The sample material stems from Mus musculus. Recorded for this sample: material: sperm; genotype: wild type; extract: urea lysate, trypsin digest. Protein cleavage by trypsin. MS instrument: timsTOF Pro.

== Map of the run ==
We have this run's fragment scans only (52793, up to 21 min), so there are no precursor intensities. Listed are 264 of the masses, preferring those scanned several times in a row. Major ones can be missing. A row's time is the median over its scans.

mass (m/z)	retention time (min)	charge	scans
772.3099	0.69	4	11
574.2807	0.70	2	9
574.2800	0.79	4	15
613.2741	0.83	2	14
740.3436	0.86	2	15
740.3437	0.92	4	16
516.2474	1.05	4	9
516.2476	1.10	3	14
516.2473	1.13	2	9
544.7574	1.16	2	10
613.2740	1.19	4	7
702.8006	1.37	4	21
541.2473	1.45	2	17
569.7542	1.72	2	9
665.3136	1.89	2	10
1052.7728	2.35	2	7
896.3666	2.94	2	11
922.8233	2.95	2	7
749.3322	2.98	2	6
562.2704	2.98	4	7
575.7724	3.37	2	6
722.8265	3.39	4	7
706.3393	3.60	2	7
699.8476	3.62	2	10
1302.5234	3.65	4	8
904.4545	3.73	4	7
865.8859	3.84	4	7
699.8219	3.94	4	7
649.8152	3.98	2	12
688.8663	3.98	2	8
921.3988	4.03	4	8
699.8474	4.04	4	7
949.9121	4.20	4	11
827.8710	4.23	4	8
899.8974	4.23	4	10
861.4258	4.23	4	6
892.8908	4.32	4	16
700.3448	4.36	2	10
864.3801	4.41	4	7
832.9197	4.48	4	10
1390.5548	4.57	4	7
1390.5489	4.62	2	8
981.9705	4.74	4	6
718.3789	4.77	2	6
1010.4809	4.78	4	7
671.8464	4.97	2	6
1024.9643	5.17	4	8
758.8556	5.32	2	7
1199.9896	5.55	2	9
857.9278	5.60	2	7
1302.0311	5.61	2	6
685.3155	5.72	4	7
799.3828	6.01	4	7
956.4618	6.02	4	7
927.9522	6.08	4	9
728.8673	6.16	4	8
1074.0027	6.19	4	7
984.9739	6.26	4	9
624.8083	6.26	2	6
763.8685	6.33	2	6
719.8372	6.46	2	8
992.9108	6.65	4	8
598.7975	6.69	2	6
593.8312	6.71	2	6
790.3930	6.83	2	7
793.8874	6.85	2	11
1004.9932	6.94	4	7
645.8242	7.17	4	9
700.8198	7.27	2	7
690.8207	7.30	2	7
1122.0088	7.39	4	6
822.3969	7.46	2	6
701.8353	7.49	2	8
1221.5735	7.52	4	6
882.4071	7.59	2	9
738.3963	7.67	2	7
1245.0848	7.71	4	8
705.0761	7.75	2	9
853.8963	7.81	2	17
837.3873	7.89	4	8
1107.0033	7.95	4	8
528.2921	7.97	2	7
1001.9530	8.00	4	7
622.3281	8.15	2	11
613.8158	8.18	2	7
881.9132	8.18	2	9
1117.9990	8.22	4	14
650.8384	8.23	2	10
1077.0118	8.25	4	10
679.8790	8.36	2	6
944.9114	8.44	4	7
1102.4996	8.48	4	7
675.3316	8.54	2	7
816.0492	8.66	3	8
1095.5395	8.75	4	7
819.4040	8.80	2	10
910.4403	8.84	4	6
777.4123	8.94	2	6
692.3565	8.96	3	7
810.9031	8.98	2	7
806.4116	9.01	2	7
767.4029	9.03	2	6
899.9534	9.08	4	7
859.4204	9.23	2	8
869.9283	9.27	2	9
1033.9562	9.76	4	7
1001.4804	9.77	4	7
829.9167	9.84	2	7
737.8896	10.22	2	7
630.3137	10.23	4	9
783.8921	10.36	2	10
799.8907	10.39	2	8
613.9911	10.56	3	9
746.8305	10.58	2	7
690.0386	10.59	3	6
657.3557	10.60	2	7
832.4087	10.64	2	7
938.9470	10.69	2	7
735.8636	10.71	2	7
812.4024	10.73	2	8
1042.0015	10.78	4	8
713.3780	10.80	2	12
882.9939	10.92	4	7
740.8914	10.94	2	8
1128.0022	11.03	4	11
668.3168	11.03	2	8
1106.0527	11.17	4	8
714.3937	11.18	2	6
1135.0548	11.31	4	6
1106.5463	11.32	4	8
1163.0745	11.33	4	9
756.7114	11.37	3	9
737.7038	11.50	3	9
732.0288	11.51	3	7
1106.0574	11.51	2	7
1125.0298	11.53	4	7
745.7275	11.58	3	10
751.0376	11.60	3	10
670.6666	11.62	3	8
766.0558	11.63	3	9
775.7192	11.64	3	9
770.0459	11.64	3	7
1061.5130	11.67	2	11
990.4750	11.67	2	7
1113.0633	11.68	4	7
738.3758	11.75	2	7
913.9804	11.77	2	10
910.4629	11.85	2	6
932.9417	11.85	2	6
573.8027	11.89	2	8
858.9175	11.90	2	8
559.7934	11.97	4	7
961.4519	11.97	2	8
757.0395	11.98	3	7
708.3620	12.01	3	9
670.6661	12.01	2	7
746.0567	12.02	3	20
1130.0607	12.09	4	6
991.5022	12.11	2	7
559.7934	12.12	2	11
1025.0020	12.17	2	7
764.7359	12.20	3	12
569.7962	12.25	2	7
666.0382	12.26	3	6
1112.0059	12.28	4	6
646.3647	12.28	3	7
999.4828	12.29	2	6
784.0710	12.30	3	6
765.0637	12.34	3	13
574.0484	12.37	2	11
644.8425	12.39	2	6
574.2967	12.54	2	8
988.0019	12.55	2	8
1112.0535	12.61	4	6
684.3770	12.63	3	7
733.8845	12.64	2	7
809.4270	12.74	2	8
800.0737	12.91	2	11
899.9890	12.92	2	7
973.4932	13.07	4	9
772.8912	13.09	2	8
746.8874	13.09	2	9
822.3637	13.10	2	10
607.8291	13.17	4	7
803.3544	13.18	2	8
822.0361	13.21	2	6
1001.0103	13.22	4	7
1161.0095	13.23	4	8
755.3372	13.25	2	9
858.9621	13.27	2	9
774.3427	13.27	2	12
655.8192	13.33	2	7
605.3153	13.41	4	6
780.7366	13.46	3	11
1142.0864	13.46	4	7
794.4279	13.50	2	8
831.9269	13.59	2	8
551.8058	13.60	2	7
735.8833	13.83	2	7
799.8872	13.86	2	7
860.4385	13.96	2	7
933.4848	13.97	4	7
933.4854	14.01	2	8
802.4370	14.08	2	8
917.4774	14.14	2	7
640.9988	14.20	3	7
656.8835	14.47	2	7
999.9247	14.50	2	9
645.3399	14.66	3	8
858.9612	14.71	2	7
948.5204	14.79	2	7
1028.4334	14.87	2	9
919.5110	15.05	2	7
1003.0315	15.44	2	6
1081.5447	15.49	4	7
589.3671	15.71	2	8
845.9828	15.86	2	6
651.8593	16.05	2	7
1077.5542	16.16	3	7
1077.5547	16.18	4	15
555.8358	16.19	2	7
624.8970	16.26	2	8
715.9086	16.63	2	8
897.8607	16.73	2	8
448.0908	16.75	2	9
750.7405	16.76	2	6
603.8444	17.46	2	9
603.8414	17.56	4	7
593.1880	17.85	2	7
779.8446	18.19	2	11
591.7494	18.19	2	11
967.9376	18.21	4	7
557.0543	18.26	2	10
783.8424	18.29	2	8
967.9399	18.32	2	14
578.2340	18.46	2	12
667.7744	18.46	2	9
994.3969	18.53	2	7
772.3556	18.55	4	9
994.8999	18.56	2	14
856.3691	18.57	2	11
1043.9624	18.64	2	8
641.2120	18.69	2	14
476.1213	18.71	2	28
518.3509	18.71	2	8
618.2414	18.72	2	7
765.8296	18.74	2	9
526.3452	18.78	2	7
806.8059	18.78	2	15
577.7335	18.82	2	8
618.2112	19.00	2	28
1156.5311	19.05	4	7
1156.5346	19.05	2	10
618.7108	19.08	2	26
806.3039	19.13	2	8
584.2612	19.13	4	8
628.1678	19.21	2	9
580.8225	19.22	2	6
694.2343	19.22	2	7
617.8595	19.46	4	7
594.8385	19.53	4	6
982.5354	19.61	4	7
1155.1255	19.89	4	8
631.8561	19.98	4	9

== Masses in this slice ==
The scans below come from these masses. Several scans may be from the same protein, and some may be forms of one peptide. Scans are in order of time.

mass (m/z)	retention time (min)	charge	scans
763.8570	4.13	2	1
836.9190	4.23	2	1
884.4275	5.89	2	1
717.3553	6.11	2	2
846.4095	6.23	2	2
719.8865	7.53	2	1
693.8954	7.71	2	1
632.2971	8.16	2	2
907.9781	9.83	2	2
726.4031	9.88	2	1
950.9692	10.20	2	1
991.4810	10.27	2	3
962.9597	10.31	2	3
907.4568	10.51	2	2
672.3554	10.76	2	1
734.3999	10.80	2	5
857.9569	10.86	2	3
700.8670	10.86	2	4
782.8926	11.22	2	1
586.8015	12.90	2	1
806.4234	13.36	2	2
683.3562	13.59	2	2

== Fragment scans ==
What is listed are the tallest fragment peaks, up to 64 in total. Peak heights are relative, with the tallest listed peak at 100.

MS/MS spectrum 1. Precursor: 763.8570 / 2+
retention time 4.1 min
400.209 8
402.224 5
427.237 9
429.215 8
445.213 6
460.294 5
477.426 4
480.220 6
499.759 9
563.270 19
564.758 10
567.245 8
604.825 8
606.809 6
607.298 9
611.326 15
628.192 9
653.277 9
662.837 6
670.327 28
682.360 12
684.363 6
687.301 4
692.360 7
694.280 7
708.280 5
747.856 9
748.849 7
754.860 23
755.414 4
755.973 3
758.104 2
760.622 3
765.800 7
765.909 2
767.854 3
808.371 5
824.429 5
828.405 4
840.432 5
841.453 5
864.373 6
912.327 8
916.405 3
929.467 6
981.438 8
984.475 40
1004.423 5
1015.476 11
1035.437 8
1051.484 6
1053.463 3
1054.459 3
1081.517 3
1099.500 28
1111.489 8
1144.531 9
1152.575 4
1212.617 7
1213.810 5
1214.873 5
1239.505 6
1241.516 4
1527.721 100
Fragment annotation:
611.326	y5
682.360	y6
840.432	y8
984.475	y10
1099.500	y11
1212.617	y12
606.809	y12(2+)
687.301	b7
916.405	b10
1053.463	b11
1239.505	b13
1081.517	y11-H2O
1035.437	b11-H2O
754.860	p-H2O(2+)
1054.459	b11 13C
Peptide call: EGQLN[+0.9840]GSSAAHGEIR [firm]
From: Protein FAM118B (Fam118b, Q8C569)

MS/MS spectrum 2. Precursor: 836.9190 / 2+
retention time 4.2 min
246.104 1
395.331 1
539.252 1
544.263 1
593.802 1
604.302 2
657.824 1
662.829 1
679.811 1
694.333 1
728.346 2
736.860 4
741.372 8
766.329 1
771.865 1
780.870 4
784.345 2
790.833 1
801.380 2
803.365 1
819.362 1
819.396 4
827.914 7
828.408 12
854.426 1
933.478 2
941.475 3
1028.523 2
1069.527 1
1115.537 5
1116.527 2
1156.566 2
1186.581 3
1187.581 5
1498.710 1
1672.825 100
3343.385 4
Fragment annotation:
604.302	y5
741.372	y6
941.475	y8
1028.523	y9
1115.537	y10
1186.581	y11
593.802	y11(2+)
657.824	y12(2+)
736.860	y14(2+)
819.396	b9
1069.527	b11
1156.566	b12
1498.710	b15
728.346	y14-NH3(2+)
771.865	y15-NH3(2+)
801.380	b9-H2O
827.914	p-H2O(2+)
828.408	p-NH3(2+)
1672.825	p
Peptide call: LSSAQASSSIHSNVER [firm]
From: Dynein regulatory complex protein 1 (Drc1, Q3USS3)

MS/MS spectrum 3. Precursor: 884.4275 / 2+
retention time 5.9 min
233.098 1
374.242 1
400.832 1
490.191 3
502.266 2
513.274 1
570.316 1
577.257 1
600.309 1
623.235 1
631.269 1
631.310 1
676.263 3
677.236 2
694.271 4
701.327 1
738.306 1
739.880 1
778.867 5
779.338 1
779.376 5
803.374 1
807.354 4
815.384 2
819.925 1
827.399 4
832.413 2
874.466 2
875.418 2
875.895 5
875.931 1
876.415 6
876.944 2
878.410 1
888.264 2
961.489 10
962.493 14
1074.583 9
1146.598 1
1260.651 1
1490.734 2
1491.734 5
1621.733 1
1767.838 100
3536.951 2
Fragment annotation:
874.466	y7
961.489	y8
1074.583	y9
1260.651	y11
1490.734	y13
827.399	y14(2+)
623.235	b5
694.271	b6
807.354	b7
1621.733	b14
490.191	b4-H2O
676.263	b6-H2O
677.236	b6-NH3
875.418	p-H2O(2+)
1767.838	p
Peptide call: NYTEDAISNDKE[+57.0215]AIK [speculative]; alternatively NYTEDAISND[+57.0215]KEAIK [speculative]; alternatively NYTEDAISNDK[+57.0215]EAIK [speculative]
From: Proteasome subunit alpha type-8 (Psma8, Q9CWH6), if the peptide is right

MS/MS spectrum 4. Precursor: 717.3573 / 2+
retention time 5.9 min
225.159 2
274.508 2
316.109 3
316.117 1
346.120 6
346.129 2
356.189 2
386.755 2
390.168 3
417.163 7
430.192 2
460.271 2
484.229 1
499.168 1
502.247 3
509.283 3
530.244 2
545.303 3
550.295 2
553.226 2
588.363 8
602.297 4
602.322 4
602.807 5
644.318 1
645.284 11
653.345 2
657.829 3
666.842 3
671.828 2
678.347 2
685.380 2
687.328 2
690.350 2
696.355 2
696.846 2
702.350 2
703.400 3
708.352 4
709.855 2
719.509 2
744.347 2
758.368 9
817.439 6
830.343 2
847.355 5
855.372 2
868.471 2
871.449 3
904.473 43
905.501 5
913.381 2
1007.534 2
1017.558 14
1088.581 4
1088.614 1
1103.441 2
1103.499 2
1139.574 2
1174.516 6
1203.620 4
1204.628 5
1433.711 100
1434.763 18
Fragment annotation:
460.271	y4
588.363	y5
703.400	y6
817.439	y7
904.473	y8
1017.558	y9
509.283	y9(2+)
1088.581	y10
1203.620	y11
602.322	y11(2+)
666.842	y12(2+)
346.120	b3
417.163	b4
530.244	b5
1103.499	b10
1174.516	b11
644.318	b12(2+)
685.380	y6-H2O
657.829	y12-H2O(2+)
502.247	a5
708.352	p-H2O(2+)
1433.711	p
430.192	internal ISND
1204.628	y11 13C
Peptide call: TEDAISNDKEAIK [firm]
From: Proteasome subunit alpha type-8 (Psma8, Q9CWH6)

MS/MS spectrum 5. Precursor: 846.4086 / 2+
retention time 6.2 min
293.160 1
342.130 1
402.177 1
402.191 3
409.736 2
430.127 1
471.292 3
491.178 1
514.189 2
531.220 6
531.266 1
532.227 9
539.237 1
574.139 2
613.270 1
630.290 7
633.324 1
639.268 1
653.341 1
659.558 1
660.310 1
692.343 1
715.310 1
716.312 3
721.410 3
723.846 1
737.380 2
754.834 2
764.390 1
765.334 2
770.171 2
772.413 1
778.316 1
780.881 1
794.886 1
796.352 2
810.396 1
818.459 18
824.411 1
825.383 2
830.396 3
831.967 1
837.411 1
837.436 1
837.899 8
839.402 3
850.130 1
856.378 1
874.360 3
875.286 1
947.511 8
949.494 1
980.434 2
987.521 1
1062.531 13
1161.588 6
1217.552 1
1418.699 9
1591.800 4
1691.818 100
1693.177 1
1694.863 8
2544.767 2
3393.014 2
Fragment annotation:
721.410	y6
818.459	y7
409.736	y7(2+)
947.511	y8
1062.531	y9
1161.588	y10
1418.699	y12
402.177	b3
531.220	b4
630.290	b5
874.360	b7
514.189	b4-NH3
613.270	b5-NH3
837.411	p-H2O(2+)
837.899	p-NH3(2+)
1691.818	p
342.130	internal DEP
531.266	internal PPQHA
Peptide call: C[+57.0215]LQEVDEPPQHALR [firm]
From: Phosphatidylethanolamine-binding protein 1 (Pebp1, P70296)

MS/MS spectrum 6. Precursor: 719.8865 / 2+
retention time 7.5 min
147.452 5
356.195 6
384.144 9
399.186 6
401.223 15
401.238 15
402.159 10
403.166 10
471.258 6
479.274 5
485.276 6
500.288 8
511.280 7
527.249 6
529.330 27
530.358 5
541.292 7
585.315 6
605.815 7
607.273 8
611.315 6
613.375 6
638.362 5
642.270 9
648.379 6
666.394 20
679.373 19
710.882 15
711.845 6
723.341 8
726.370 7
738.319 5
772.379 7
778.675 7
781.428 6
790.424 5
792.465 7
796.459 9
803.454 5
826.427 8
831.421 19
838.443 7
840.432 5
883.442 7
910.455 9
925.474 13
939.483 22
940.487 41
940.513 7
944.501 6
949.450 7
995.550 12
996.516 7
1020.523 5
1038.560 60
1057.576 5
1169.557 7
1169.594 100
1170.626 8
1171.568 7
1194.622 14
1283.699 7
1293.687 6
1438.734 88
Fragment annotation:
529.330	y5
666.394	y6
781.428	y7
838.443	y8
939.483	y9
1038.560	y10
1169.594	y11
401.223	b3
500.288	b4
910.455	b8
611.315	b11(2+)
648.379	y6-H2O
710.882	p-H2O(2+)
Peptide call: [+57.0215]-VIMVTGDHPITAK [fair]
From: Sodium/potassium-transporting ATPase subunit alpha-1 (Atp1a1, Q8VDN2) (or a close relative), if the peptide is right

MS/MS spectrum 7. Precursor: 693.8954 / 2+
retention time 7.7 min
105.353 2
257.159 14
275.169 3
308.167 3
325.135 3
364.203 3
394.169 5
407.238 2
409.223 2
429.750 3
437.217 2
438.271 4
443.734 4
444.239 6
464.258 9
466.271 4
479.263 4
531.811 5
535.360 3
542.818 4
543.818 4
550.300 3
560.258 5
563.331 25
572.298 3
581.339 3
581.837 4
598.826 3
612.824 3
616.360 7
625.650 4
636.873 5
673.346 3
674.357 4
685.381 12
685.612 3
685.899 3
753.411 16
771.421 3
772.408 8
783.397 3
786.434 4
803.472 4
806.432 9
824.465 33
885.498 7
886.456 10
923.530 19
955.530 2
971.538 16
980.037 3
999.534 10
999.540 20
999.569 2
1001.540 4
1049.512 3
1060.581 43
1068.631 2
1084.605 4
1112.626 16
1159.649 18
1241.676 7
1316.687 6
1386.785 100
Fragment annotation:
275.169	y2
616.360	y5
753.411	y6
824.465	y7
923.530	y8
1060.581	y9
1159.649	y10
636.873	y11(2+)
464.258	b4
563.331	b5
771.421	b7
886.456	b8
443.734	b8(2+)
999.540	b9
1112.626	b10
257.159	y2-H2O
971.538	a9
685.381	p-NH3(2+)
1386.785	p
407.238	internal VHVA
479.263	internal HDLI
Peptide call: NLVHVAHDLIQK [firm]
From: Protein FAM118B (Fam118b, Q8C569)

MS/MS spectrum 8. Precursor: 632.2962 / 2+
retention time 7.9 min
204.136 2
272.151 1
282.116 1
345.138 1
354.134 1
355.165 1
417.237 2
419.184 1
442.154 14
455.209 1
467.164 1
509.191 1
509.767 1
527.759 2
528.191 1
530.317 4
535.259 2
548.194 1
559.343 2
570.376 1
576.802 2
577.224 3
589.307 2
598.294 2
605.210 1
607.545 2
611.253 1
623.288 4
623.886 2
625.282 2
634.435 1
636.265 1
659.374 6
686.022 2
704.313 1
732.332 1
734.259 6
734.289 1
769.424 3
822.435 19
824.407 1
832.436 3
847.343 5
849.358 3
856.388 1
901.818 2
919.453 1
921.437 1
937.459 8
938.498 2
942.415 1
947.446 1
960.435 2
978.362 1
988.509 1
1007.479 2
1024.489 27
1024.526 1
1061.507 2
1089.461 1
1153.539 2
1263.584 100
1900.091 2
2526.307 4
Fragment annotation:
659.374	y5
822.435	y6
937.459	y7
1024.489	y8
442.154	b4
605.210	b5
734.259	b6
847.343	b7
960.435	b8
1089.461	b9
919.453	y7-H2O
1007.479	y8-NH3
942.415	b8-H2O
577.224	a5
623.288	p-H2O(2+)
1263.584	p
Peptide call: QE[-18.0106]SDYEILER [fair]
From: Isoleucine--tRNA ligase, cytoplasmic (Iars1, Q8BU30), if the peptide is right

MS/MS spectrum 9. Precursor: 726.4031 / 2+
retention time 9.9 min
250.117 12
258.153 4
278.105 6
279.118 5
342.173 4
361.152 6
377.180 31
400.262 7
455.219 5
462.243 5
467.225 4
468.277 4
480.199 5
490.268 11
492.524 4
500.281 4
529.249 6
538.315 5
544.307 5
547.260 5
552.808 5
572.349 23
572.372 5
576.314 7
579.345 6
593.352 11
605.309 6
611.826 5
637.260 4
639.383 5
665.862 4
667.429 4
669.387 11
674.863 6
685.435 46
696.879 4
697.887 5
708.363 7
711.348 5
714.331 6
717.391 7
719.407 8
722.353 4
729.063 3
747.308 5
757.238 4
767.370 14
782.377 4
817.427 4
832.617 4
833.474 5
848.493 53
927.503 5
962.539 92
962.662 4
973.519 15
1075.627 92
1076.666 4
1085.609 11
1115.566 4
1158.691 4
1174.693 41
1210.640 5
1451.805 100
Fragment annotation:
400.262	y3
572.349	y5
685.435	y6
848.493	y7
962.539	y8
1075.627	y9
538.315	y9(2+)
1174.693	y10
669.387	y11(2+)
377.180	b3
490.268	b4
767.370	b6
667.429	y6-H2O
250.117	a2
717.391	p-H2O(2+)
1451.805	p
Peptide call: NYVLNYLATRPK [firm]
From: Exportin-7 (Xpo7, Q9EPK7)

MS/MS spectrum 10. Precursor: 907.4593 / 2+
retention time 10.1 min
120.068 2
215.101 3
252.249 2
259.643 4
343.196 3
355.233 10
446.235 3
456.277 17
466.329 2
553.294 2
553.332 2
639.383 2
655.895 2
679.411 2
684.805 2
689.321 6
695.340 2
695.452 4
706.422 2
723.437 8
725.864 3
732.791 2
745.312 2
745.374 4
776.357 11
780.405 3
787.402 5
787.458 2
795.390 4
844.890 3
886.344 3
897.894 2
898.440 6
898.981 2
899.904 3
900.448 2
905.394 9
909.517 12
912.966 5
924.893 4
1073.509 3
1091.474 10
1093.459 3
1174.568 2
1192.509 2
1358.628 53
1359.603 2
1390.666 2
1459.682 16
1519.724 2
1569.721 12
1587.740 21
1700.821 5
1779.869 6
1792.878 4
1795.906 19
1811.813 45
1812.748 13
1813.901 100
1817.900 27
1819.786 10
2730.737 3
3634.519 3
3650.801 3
Fragment annotation:
446.235	y3
689.321	y5
776.357	y6
905.394	y7
1091.474	y8
1358.628	y11
1459.682	y12
1587.740	y13
1700.821	y14
355.233	b3
456.277	b4
553.332	b5
723.437	b7
909.517	b8
1569.721	y13-H2O
898.440	p-H2O(2+)
1813.901	p
343.196	internal IQT
Peptide call: IIQTPGLWESENQNK[+57.0215] [speculative]; alternatively IIQTPGLWESE[+57.0215]NQNK [speculative]
From: Ras-related protein Rab-18 (Rab18, P35293), if the peptide is right

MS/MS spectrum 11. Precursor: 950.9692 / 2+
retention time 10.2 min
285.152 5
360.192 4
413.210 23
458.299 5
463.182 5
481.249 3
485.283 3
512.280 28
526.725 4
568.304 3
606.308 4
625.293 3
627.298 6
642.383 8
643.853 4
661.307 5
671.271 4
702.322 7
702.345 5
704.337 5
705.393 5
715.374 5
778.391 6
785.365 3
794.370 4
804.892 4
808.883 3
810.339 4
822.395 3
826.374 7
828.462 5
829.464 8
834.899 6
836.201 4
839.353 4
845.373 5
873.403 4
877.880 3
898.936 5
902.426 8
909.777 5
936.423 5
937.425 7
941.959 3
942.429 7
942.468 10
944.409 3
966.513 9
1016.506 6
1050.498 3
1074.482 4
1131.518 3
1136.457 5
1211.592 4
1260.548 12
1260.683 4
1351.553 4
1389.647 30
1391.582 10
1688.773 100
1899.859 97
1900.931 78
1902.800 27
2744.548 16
Fragment annotation:
702.322	y6
936.423	y8
1389.647	y12
808.883	y14(2+)
285.152	b2
413.210	b3
512.280	b4
941.959	p-H2O(2+)
942.429	p-NH3(2+)
Peptide call: [+57.0215]-VQQVPENISFPAEEEK [tentative]
From: Isoleucine--tRNA ligase, cytoplasmic (Iars1, Q8BU30), if the peptide is right

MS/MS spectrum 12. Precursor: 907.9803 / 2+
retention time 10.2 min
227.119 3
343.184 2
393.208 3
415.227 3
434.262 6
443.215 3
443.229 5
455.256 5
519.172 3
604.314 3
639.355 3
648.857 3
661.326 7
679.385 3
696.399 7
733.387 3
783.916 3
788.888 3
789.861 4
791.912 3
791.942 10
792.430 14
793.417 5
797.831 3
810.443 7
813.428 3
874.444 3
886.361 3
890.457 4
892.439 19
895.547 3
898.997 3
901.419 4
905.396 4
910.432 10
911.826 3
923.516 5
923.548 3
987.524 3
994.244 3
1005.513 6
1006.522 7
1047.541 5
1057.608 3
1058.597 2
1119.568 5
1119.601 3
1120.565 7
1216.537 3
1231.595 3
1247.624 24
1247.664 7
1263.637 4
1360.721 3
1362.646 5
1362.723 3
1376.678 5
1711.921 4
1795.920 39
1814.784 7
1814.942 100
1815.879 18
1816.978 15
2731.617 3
Fragment annotation:
434.262	y4
892.439	y8
1005.513	y9
1119.568	y10
1247.624	y11
1360.721	y12
455.256	b4
696.399	b6
810.443	b7
923.516	b8
874.444	y8-H2O
987.524	y9-H2O
679.385	b6-NH3
792.430	b7-H2O
793.417	b7-NH3
1006.522	y9 13C
1120.565	y10 13C
Peptide call: INNIIQNINNTESTVK [good]
From: Single-pass membrane and coiled-coil domain-containing protein 2 (Smco2, Q9DA21)

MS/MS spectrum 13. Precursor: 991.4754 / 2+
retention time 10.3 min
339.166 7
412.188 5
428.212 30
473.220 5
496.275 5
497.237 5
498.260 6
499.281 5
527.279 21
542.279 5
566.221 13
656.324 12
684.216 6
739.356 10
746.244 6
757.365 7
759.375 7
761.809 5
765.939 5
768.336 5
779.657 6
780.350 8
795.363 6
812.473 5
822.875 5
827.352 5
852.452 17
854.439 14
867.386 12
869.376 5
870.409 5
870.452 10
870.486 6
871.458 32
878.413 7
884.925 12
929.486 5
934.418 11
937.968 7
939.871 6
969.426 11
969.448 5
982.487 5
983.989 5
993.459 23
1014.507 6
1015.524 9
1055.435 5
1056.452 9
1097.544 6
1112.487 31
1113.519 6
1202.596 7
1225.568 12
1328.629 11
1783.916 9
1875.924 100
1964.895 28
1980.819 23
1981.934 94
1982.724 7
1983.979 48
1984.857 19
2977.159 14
Fragment annotation:
566.221	y4
780.350	y6
867.386	y7
1112.487	y10
1225.568	y11
428.212	b4
527.279	b5
656.324	b6
757.365	b7
870.452	b8
1014.507	b10
1202.596	b12
339.166	b3-H2O
739.356	b7-H2O
852.452	b8-H2O
1097.544	b11-H2O
1981.934	p
Peptide call: NLEAVETLGSTSTIC[+57.0215]SD[+57.0215]K [fair]
From: Sodium/potassium-transporting ATPase subunit alpha-1 (Atp1a1, Q8VDN2) (or a close relative), if the peptide is right

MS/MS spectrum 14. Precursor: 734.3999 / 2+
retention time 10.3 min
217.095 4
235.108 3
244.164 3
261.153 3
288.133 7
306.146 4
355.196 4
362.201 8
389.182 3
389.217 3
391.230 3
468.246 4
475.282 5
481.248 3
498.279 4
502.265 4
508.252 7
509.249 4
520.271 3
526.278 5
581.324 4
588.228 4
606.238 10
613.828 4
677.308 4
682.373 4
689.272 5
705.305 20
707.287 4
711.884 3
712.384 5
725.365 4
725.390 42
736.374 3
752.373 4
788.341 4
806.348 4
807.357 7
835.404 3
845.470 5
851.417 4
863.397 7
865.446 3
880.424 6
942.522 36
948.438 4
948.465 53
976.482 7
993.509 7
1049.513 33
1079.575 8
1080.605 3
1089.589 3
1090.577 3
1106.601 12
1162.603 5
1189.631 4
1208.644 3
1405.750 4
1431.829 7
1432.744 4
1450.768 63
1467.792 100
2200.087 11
Fragment annotation: nothing assigned
Peptide call: not identified

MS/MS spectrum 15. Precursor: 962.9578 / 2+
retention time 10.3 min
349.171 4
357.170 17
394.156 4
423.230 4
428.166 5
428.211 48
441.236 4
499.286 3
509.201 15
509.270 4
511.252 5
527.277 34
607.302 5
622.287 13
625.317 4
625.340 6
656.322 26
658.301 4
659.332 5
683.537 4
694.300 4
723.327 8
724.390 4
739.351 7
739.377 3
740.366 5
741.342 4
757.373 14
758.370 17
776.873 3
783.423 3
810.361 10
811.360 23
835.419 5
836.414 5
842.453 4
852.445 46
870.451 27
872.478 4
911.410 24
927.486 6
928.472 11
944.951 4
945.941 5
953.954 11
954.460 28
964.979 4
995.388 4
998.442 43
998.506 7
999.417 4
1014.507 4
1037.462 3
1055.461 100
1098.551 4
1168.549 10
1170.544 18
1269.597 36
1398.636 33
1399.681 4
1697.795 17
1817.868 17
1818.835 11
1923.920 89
Fragment annotation:
349.171	y3
509.201	y4
622.287	y5
723.327	y6
810.361	y7
911.410	y8
998.442	y9
1055.461	y10
1168.549	y11
1269.597	y12
1398.636	y13
1697.795	y16
357.170	b3
428.211	b4
527.277	b5
656.322	b6
757.373	b7
870.451	b8
927.486	b9
1014.507	b10
1037.462	y10-H2O
509.270	b5-H2O
739.351	b7-H2O
852.445	b8-H2O
1399.681	b14-NH3
499.286	a5
953.954	p-H2O(2+)
Peptide call: NLEAVETLGSTSTIC[+57.0215]SDK [firm]
From: Sodium/potassium-transporting ATPase subunit alpha-1 (Atp1a1, Q8VDN2) (or a close relative)

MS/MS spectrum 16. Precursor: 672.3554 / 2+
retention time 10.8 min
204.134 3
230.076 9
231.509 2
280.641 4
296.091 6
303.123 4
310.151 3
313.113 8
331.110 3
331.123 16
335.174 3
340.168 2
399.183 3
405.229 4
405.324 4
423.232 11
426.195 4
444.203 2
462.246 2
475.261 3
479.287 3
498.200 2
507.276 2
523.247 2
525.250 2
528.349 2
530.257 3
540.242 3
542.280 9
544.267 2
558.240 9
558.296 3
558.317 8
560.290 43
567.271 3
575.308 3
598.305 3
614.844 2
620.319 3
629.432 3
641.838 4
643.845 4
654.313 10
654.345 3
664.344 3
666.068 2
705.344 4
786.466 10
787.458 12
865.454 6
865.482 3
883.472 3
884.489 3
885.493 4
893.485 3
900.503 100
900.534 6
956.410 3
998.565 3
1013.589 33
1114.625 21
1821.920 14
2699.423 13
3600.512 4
Fragment annotation:
423.232	y3
560.290	y4
786.466	y6
900.503	y7
1013.589	y8
1114.625	y9
614.844	y10(2+)
230.076	b2
331.123	b3
444.203	b4
558.240	b5
405.229	y3-H2O
542.280	y4-H2O
883.472	y7-NH3
313.113	b3-H2O
426.195	b4-H2O
540.242	b5-H2O
654.313	b6-NH3
303.123	a3
530.257	a5
Peptide call: DNTINLIHTFR [firm]
From: Actin-related protein 2/3 complex subunit 2 (Arpc2, Q9CVB6)

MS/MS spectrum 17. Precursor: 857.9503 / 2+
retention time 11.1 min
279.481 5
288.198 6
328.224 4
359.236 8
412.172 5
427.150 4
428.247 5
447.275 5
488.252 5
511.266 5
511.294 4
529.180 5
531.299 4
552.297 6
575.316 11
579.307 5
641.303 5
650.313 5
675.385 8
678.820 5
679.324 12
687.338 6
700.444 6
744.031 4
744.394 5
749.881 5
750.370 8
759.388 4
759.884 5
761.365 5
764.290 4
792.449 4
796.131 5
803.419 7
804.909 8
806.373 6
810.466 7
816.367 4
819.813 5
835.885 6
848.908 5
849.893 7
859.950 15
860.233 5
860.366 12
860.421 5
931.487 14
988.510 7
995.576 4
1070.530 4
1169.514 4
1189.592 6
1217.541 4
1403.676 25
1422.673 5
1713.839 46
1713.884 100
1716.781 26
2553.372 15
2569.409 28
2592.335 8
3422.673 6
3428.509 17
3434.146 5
Fragment annotation:
288.198	y2
359.236	y3
575.316	y5
803.419	y7
931.487	y8
1403.676	y12
650.313	y11-NH3(2+)
749.881	y13-H2O(2+)
750.370	y13-NH3(2+)
Peptide call: VVLSQQEQEVESALR [good]
From: Kinesin-like protein KIF9 (Kif9, Q9WV04)

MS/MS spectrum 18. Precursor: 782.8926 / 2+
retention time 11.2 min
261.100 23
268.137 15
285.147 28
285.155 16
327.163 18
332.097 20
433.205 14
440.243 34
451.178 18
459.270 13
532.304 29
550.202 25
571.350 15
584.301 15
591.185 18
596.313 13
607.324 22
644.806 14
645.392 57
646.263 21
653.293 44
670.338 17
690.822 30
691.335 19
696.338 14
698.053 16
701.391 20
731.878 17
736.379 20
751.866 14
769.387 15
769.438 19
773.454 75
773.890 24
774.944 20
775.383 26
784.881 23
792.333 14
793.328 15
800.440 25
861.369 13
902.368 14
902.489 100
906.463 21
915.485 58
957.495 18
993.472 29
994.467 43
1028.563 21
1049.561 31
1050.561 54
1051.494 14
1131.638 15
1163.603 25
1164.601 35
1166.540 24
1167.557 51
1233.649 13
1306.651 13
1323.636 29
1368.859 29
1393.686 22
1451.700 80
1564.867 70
Fragment annotation:
532.304	y5
645.392	y6
773.454	y7
902.489	y8
1049.561	y9
1163.603	y10
1323.636	y11
690.822	y12(2+)
1451.700	y13
792.333	b7
646.263	b6-NH3
902.368	b8-H2O
773.890	p-H2O(2+)
1164.601	y10 13C
Peptide call: IAGC[+57.0215]NFEQLSNAIK [firm]
From: RING finger protein 17 (Rnf17, Q99MV7)

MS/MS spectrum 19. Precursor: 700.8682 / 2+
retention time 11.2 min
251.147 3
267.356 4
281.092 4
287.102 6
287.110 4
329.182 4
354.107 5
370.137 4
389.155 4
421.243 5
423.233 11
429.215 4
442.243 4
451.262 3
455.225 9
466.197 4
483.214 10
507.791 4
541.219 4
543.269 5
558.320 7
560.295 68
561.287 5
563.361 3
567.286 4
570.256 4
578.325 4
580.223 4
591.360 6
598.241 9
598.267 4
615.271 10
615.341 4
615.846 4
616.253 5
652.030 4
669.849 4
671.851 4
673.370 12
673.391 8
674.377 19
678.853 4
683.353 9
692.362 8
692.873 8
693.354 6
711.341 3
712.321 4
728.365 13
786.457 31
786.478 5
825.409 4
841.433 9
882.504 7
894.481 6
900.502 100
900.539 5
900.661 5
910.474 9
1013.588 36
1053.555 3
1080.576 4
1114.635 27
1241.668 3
Fragment annotation:
423.233	y3
560.295	y4
673.370	y5
786.457	y6
900.502	y7
1013.588	y8
1114.635	y9
287.102	b2
615.271	b5
728.365	b6
841.433	b7
543.269	y4-NH3
882.504	y7-H2O
442.243	y7-NH3(2+)
370.137	b3-H2O
483.214	b4-H2O
598.241	b5-NH3
711.341	b6-NH3
692.362	p-NH3(2+)
329.182	internal NTI
Peptide call: [+57.0215]-DNTINLIHTFR [tentative]; alternatively D[+57.0215]NTINLIHTFR [speculative]
From: Actin-related protein 2/3 complex subunit 2 (Arpc2, Q9CVB6), if the peptide is right

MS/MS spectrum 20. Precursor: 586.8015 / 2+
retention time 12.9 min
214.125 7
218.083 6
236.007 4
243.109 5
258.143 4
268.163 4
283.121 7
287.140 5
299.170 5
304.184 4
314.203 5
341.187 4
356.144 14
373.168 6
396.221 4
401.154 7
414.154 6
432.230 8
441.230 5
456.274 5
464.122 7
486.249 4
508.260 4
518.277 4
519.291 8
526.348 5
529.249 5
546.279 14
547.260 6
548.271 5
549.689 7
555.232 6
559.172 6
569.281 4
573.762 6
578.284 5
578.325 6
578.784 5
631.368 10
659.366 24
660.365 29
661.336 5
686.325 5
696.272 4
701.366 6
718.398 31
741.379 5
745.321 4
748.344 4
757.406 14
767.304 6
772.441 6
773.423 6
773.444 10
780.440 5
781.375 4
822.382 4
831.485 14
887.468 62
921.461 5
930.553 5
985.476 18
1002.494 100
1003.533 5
Fragment annotation:
432.230	y3
546.279	y4
659.366	y5
772.441	y6
887.468	y7
1002.494	y8
741.379	b6
529.249	y4-NH3
985.476	y8-NH3
258.143	a2
373.168	a3
578.284	p-NH3(2+)
578.784	p-NH3(2+) 13C
Peptide call: [+57.0215]-LDDLINWAR [good]
From: NADH dehydrogenase [ubiquinone] iron-sulfur protein 7, mitochondrial (Ndufs7, Q9DC70)

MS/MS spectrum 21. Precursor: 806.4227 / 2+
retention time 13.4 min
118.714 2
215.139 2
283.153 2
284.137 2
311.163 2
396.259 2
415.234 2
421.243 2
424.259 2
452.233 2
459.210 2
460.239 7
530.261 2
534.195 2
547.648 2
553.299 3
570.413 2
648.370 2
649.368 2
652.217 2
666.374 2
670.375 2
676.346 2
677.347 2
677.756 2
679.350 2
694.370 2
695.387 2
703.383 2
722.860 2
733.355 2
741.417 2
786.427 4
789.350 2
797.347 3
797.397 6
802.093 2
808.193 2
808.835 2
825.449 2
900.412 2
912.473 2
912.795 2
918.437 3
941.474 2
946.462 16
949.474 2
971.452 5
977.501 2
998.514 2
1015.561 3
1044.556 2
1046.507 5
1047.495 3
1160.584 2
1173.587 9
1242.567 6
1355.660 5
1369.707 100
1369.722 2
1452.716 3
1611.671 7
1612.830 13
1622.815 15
Fragment annotation:
460.239	y4
786.427	y7
946.462	y8
1173.587	y10
1369.707	y12
553.299	b5
666.374	b6
676.346	y12-H2O(2+)
421.243	b4-H2O
648.370	b6-H2O
215.139	a2
Peptide call: ELPVNIC[+57.0215]NVISPEK [good]
From: RING finger protein 17 (Rnf17, Q99MV7)

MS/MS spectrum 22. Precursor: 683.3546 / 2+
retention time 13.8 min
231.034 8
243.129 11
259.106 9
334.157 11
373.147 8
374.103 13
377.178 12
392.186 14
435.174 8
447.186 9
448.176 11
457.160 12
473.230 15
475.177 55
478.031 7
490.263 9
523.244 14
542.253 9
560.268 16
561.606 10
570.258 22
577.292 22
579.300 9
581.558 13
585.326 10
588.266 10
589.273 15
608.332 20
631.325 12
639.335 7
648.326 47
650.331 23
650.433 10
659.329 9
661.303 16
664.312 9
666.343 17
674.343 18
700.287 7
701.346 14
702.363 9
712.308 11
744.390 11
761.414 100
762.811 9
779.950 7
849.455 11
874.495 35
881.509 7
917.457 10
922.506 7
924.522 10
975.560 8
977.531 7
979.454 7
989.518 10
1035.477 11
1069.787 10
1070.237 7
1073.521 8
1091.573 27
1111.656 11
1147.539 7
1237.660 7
Fragment annotation:
377.178	y3
490.263	y4
577.292	y5
648.326	y6
761.414	y7
874.495	y8
975.560	y9
1237.660	y11
989.518	b9
473.230	y4-NH3
560.268	y5-NH3
744.390	y7-NH3
259.106	b2-NH3
373.147	b3-H2O
475.177	b4-NH3
588.266	b5-NH3
701.346	b6-NH3
674.343	p-H2O(2+)
Peptide call: QFDTLLASLDSR [firm]
From: RING finger protein 17 (Rnf17, Q99MV7)

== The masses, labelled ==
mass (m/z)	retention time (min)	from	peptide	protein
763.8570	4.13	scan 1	EGQLN[+0.9840]GSSAAHGEIR	Fam118b
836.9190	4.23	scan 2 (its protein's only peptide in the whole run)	LSSAQASSSIHSNVER	Drc1 (rests on one peptide)
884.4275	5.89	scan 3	NYTEDAISNDKE[+57.0215]AIK (only a guess)	Psma8, if the peptide is right
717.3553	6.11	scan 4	TEDAISNDKEAIK	Psma8
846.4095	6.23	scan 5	C[+57.0215]LQEVDEPPQHALR	Pebp1
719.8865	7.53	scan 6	[+57.0215]-VIMVTGDHPITAK (uncertain)	Atp1a1 (or a close relative), if the peptide is right
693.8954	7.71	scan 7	NLVHVAHDLIQK	Fam118b
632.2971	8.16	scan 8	QE[-18.0106]SDYEILER (uncertain)	Iars1, if the peptide is right
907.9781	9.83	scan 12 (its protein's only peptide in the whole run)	INNIIQNINNTESTVK	Smco2 (rests on one peptide)
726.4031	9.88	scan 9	NYVLNYLATRPK	Xpo7
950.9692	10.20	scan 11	[+57.0215]-VQQVPENISFPAEEEK (only a guess)	Iars1, if the peptide is right
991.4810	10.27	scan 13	NLEAVETLGSTSTIC[+57.0215]SD[+57.0215]K (uncertain)	Atp1a1 (or a close relative), if the peptide is right
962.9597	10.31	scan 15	NLEAVETLGSTSTIC[+57.0215]SDK	Atp1a1 (or a close relative)
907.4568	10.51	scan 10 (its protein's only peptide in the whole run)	IIQTPGLWESENQNK[+57.0215] (only a guess)	Rab18, if the peptide is right (rests on one peptide)
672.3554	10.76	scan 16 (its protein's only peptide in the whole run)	DNTINLIHTFR	Arpc2 (rests on one peptide)
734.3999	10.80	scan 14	no label	-
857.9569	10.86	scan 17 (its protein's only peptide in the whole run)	VVLSQQEQEVESALR	Kif9 (rests on one peptide)
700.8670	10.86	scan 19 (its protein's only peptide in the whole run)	[+57.0215]-DNTINLIHTFR (only a guess)	Arpc2, if the peptide is right (rests on one peptide)
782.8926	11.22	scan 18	IAGC[+57.0215]NFEQLSNAIK	Rnf17
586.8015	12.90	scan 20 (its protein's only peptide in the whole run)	[+57.0215]-LDDLINWAR	Ndufs7 (rests on one peptide)
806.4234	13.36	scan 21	ELPVNIC[+57.0215]NVISPEK	Rnf17
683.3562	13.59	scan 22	QFDTLLASLDSR	Rnf17

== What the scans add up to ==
- Scans 1 and 7: 2 peptides of Protein FAM118B (Fam118b, Q8C569). These scans cover residues 99-110 and 333-347 of its 351 residues.
- Scans 18, 21 and 22: 3 peptides of RING finger protein 17 (Rnf17, Q99MV7). These scans cover residues 152-165, 188-199 and 940-953 of its 1640 residues.